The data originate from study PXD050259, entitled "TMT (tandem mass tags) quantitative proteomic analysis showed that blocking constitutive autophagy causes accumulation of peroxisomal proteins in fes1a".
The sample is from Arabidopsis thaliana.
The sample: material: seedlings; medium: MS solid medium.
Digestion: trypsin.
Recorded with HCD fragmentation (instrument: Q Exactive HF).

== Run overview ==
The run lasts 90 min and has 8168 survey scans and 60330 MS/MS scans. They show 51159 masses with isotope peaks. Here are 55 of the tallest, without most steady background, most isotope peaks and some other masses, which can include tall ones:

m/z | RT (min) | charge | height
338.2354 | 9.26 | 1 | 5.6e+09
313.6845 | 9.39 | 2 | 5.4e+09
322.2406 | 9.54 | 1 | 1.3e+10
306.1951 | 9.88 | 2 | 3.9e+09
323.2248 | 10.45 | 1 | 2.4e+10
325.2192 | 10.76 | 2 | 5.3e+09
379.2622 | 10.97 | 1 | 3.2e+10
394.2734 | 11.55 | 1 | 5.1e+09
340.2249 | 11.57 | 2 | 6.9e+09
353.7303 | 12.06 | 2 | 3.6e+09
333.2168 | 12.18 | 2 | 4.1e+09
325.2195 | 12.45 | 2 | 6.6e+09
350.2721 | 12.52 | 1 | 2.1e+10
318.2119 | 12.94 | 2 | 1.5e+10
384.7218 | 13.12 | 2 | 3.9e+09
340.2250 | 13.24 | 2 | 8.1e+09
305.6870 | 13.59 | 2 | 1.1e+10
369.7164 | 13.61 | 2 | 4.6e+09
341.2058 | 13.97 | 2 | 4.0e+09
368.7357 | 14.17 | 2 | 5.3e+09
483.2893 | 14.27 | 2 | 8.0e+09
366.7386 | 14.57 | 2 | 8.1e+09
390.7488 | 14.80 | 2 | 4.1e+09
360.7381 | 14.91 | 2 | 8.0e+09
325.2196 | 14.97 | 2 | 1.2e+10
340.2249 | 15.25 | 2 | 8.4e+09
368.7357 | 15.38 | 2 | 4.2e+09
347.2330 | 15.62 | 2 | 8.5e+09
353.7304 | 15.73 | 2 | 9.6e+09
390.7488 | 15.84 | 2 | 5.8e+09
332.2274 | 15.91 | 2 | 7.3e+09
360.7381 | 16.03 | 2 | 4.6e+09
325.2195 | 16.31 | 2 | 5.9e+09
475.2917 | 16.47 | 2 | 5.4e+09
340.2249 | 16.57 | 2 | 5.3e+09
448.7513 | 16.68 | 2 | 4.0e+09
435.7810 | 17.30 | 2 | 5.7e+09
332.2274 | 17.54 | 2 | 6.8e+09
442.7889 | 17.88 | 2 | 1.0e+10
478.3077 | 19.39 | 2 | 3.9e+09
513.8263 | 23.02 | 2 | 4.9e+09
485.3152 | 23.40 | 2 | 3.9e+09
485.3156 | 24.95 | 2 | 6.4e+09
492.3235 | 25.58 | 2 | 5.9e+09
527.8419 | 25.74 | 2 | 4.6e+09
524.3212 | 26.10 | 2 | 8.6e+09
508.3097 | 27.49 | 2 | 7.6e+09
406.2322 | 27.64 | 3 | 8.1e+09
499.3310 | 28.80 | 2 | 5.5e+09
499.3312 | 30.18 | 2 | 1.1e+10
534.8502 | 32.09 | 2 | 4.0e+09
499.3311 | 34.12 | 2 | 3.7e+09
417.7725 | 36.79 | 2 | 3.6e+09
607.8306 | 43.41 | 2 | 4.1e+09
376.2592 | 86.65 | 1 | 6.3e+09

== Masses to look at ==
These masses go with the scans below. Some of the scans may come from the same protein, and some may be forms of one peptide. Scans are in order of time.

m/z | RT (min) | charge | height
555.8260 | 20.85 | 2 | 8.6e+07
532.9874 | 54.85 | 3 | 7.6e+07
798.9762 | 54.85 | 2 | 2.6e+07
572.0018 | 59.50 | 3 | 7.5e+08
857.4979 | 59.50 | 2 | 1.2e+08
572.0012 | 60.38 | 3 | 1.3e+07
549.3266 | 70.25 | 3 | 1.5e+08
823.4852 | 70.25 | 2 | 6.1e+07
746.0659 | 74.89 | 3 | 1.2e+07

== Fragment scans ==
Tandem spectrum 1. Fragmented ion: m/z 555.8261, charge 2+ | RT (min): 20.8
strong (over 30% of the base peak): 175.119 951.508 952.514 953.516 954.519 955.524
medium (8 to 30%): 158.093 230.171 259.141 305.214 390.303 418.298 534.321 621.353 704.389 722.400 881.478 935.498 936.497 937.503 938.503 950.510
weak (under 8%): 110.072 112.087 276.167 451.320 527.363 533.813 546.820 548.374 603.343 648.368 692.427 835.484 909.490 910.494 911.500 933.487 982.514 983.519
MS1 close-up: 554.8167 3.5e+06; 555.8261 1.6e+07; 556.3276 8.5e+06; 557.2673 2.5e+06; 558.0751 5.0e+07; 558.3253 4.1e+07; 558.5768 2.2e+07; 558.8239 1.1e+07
Peak annotations:
immonium R-NH3: 112.09
y1-NH3: 158.09
y1: 175.12
y2-NH3: 259.14
y2: 276.17
whole tag: 305.21
b3: 534.32
p-H2O++: 546.82
b4-H2O: 603.34
b4: 621.35
y6: 648.37
b5-H2O: 704.39
b5: 722.40
b6: 835.48
Ranking:
1) [TMTpro]-GTASTLTR, near certain
Protein: Large ribosomal subunit protein uL4c (RPL4, O50061)

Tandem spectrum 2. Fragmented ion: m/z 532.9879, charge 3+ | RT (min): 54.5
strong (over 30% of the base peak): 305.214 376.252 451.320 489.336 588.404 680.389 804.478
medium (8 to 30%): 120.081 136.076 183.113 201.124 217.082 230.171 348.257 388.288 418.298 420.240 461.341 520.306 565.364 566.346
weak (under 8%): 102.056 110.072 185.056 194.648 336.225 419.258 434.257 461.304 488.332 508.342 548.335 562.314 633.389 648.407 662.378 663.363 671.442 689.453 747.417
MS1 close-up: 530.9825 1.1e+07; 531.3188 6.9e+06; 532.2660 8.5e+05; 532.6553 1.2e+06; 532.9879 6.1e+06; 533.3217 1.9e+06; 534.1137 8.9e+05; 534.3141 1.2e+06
Peak annotations:
internal VT-H2O: 183.11
internal VT: 201.12
internal TD: 217.08
whole tag: 305.21
a1: 348.26
b1: 376.25
y1: 451.32
a2: 461.34
b2: 489.34
y2-NH3: 548.34
y2: 565.36
b3: 588.40
y3-H2O: 662.38
y3-NH3: 663.36
b4-H2O: 671.44
y3: 680.39
b4: 689.45
b5: 804.48
Ranking:
1) [TMTpro]-AIVTDLN[Deamidated]NK[TMTpro], likely
2) [TMTpro]-AIVTDLNN[Deamidated]K[TMTpro], long shot
The doubt is over which residue is modified.
Protein: Large ribosomal subunit protein uL4c (RPL4, O50061)

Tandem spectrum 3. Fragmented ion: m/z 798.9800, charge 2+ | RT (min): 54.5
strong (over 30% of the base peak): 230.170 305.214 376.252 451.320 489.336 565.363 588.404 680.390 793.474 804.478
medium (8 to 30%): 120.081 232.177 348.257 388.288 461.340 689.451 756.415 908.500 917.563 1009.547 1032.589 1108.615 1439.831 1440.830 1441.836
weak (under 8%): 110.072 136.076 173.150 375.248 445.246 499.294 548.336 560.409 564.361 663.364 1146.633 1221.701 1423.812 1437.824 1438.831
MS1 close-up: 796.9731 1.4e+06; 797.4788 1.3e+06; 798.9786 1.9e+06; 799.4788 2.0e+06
Peak annotations:
whole tag: 305.21
a1: 348.26
b1: 376.25
y1: 451.32
a2: 461.34
b2: 489.34
y2-NH3: 548.34
a3: 560.41
y2: 565.36
b3: 588.40
y3-NH3: 663.36
y3: 680.39
b4: 689.45
y4: 793.47
b5: 804.48
y5: 908.50
b6: 917.56
y6: 1009.55
b7: 1032.59
y7: 1108.62
b8: 1146.63
y8: 1221.70
Ranking:
1) [TMTpro]-AIVTDLN[Deamidated]NK[TMTpro], near certain
Protein: Large ribosomal subunit protein uL4c (RPL4, O50061)

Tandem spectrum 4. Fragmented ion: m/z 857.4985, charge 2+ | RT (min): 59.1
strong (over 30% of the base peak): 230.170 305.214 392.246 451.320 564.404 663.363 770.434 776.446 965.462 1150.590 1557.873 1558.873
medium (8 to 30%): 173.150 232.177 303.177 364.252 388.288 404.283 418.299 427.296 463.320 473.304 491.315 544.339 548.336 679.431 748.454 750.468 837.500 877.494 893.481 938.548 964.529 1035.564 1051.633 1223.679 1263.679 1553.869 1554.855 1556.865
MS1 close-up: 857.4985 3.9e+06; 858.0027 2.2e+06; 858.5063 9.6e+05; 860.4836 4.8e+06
Peak annotations:
whole tag: 305.21
a1: 364.25
b1: 392.25
y1: 451.32
a2: 463.32
b2-H2O: 473.30
b2: 491.32
b3: 548.34
y2: 564.40
b4: 663.36
y3: 679.43
a5: 748.45
y4: 750.47
b5: 776.45
y5: 837.50
b6: 877.49
y6: 938.55
b7: 964.53
b8: 1035.56
y7: 1051.63
b9: 1150.59
y9: 1223.68
b10: 1263.68
Ranking:
1) [TMTpro]-SVGDLTSADLK[TMTpro], near certain
Protein: Phosphoglycerate kinase 1, chloroplastic (PGK1, Q9LD57)

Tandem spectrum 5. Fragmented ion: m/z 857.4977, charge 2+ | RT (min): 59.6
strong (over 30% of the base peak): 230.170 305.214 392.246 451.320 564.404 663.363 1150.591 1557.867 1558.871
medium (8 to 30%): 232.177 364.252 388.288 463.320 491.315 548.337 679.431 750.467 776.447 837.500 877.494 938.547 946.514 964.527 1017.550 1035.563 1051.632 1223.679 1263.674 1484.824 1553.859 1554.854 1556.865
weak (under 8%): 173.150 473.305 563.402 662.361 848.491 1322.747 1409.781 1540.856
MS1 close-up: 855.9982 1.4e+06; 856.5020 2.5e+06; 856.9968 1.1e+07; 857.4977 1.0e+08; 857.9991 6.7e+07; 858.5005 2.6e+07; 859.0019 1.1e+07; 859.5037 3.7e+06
Same precursor as scan 4. Recurring here: scan 4's y1, y2, y3, y4, y5, y6, y7 and y9.
Peak annotations:
whole tag: 305.21
a1: 364.25
b1: 392.25
y1: 451.32
a2: 463.32
b2-H2O: 473.31
b2: 491.32
b3: 548.34
y2: 564.40
b4: 663.36
y3: 679.43
y4: 750.47
b5: 776.45
y5: 837.50
p-H2O++: 848.49
b6: 877.49
y6: 938.55
b7-H2O: 946.51
b7: 964.53
b8-H2O: 1017.55
b8: 1035.56
y7: 1051.63
b9: 1150.59
y9: 1223.68
b10: 1263.67
y10: 1322.75
Ranking:
1) [TMTpro]-SVGDLTSADLK[TMTpro], near certain
Protein: Phosphoglycerate kinase 1, chloroplastic (PGK1, Q9LD57)

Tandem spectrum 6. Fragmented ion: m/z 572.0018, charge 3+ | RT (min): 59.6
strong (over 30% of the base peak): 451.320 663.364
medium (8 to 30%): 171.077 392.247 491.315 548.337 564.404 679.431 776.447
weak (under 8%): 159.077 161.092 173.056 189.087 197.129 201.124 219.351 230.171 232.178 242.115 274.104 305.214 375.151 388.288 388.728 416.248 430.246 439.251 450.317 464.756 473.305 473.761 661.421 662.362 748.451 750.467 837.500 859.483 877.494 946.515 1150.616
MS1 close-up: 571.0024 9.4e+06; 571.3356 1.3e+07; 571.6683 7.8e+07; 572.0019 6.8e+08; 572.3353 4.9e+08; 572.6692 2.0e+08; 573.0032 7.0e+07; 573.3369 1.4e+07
The same neutral mass as scan 4, in a different charge state. Shared peaks include scan 4's b4, b5, b6, y1, y2, y3, y4 and y5.
Peak annotations:
internal SA: 159.08
internal TS-CO: 161.09
internal TS-H2O: 171.08
internal GD: 173.06
internal TS: 189.09
internal SAD: 274.10
whole tag: 305.21
internal TSAD: 375.15
b1: 392.25
y1: 451.32
b2-H2O: 473.31
b2: 491.32
b3: 548.34
y2: 564.40
y3-H2O: 661.42
b4: 663.36
y3: 679.43
a5: 748.45
y4: 750.47
b5: 776.45
y5: 837.50
b6-H2O: 859.48
b6: 877.49
b7-H2O: 946.52
Ranking:
1) [TMTpro]-SVGDLTSADLK[TMTpro], near certain
Protein: Phosphoglycerate kinase 1, chloroplastic (PGK1, Q9LD57)

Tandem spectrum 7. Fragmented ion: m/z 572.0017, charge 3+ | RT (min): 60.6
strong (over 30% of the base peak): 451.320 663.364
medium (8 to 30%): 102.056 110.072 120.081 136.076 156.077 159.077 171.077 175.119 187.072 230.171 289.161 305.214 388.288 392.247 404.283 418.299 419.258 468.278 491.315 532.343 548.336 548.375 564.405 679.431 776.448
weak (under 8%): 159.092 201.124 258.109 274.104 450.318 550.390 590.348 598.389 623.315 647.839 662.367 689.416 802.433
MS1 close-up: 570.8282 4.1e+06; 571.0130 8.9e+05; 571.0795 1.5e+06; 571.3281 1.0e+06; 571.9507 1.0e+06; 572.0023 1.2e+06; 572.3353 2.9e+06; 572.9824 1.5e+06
The same precursor as scan 6. Recurring here: that scan's b1, b2, b3, b4, b5, y1, y2 and y3.
Peak annotations:
internal SA: 159.08
internal AD: 187.07
internal SAD: 274.10
whole tag: 305.21
b1: 392.25
y5++: 419.26
y1: 451.32
b2: 491.32
b3: 548.34
y2: 564.41
b4: 663.36
y3: 679.43
b5: 776.45
Ranking:
1) [TMTpro]-SVGDLTSADLK[TMTpro], near certain
Protein: Phosphoglycerate kinase 1, chloroplastic (PGK1, Q9LD57)

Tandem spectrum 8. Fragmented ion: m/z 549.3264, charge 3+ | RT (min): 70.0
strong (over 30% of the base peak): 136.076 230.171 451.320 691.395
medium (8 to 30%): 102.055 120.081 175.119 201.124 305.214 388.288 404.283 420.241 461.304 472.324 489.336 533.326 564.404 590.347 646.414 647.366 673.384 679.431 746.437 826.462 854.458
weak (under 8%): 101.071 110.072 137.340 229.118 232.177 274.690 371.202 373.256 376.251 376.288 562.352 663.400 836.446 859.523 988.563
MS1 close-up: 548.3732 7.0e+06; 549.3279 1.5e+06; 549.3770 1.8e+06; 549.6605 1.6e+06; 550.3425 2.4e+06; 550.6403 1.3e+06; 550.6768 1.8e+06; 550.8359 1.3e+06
Peak annotations:
immonium E: 102.06
immonium Y: 136.08
internal LD-CO: 201.12
internal LD: 229.12
whole tag: 305.21
a1: 376.29
b1: 404.28
y1: 451.32
b2: 461.30
a3: 562.35
y2: 564.40
b3: 590.35
a4: 663.40
b4-H2O: 673.38
y3: 679.43
b4: 691.40
a5: 826.46
b5-H2O: 836.45
b5: 854.46
Ranking:
1) [TMTpro]-VGETYLDLK[TMTpro], near certain
Protein: Large ribosomal subunit protein uL4c (RPL4, O50061)

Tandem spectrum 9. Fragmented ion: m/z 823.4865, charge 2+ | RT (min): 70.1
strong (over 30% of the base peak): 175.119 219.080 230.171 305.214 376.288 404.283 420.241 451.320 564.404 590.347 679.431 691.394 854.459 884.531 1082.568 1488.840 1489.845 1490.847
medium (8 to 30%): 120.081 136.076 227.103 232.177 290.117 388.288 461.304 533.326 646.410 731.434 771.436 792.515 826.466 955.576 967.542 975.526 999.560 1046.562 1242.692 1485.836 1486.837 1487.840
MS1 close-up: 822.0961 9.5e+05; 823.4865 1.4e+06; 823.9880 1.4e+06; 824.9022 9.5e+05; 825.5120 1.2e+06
Same neutral mass as scan 8, at another charge and at about the same time. Shared peaks include scan 8's b1, b2, b3, b4, b5, y1, y2 and y3.
Peak annotations:
immonium Y: 136.08
whole tag: 305.21
a1: 376.29
b1: 404.28
y1: 451.32
b2: 461.30
y2: 564.40
b3: 590.35
y3: 679.43
b4: 691.39
y4: 792.52
a5: 826.47
b5: 854.46
y5: 955.58
b6: 967.54
b7: 1082.57
y8: 1242.69
Ranking:
1) [TMTpro]-VGETYLDLK[TMTpro], near certain
Protein: Large ribosomal subunit protein uL4c (RPL4, O50061)

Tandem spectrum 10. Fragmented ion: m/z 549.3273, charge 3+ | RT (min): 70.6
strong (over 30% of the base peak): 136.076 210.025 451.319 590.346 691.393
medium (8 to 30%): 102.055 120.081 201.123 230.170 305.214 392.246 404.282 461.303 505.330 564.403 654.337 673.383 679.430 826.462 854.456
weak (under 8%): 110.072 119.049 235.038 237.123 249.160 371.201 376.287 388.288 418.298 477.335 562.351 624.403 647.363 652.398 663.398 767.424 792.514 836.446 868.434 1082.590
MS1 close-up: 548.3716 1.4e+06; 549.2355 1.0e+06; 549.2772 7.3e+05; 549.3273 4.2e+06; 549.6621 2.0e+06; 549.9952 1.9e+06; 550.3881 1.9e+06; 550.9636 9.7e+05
The same neutral mass as scan 9, at another charge. Shared peaks include that scan's b2, b3, b4, b5, y1, y2, y3 and y4.
Peak annotations:
immonium E: 102.06
immonium Y: 136.08
whole tag: 305.21
a1: 376.29
b1: 404.28
y1: 451.32
b2: 461.30
a3: 562.35
y2: 564.40
b3: 590.35
a4: 663.40
b4-H2O: 673.38
y3: 679.43
b4: 691.39
y4: 792.51
a5: 826.46
b5-H2O: 836.45
b5: 854.46
Ranking:
1) [TMTpro]-VGETYLDLK[TMTpro], near certain
Protein: Large ribosomal subunit protein uL4c (RPL4, O50061)

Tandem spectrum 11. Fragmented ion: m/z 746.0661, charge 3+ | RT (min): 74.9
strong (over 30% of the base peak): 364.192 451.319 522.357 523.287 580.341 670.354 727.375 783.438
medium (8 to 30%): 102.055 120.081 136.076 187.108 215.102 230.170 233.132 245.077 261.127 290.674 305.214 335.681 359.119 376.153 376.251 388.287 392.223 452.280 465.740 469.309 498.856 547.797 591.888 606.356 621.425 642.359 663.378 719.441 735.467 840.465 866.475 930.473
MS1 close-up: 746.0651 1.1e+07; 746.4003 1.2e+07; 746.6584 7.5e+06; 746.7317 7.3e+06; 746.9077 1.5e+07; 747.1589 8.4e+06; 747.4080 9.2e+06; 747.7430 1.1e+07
Peak annotations:
immonium E: 102.06
immonium F: 120.08
internal DV-CO: 187.11
internal DV: 215.10
internal LM[Oxidation]-CO: 233.13
internal DE: 245.08
internal LM[Oxidation]: 261.13
whole tag: 305.21
internal DEN: 359.12
internal M[Oxidation]ID: 376.15
b1: 376.25
y1: 451.32
y2: 522.36
b2: 523.29
b3-CH4SO: 606.36
y3: 621.43
a3: 642.36
b3: 670.35
b4-CH4SO: 719.44
y10++: 727.38
y4: 735.47
b4: 783.44
b5-CH4SO: 866.48
b5: 930.47
Ranking:
1) [TMTpro]-AM[Oxidation]FLM[Oxidation]IDVDENVAK[TMTpro], near certain
Protein: Large ribosomal subunit protein uL4c (RPL4, O50061)

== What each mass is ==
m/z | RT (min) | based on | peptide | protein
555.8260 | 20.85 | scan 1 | [TMTpro]-GTASTLTR | RPL4
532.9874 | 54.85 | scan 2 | [TMTpro]-AIVTDLN[Deamidated]NK[TMTpro] (site uncertain) | RPL4
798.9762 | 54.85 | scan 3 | [TMTpro]-AIVTDLN[Deamidated]NK[TMTpro] | RPL4
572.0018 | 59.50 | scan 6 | [TMTpro]-SVGDLTSADLK[TMTpro] | PGK1
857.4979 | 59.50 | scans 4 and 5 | [TMTpro]-SVGDLTSADLK[TMTpro] | PGK1
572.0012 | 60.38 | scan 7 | [TMTpro]-SVGDLTSADLK[TMTpro] | PGK1
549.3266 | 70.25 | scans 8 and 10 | [TMTpro]-VGETYLDLK[TMTpro] | RPL4
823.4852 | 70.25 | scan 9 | [TMTpro]-VGETYLDLK[TMTpro] | RPL4
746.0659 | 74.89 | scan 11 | [TMTpro]-AM[Oxidation]FLM[Oxidation]IDVDENVAK[TMTpro] | RPL4

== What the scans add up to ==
- Scans 1, 2, 3, 8, 9, 10 and 11: 4 peptides of Large ribosomal subunit protein uL4c (RPL4, O50061). These scans cover residues 64-72, 86-94, 97-104 and 207-220 of its 282 residues.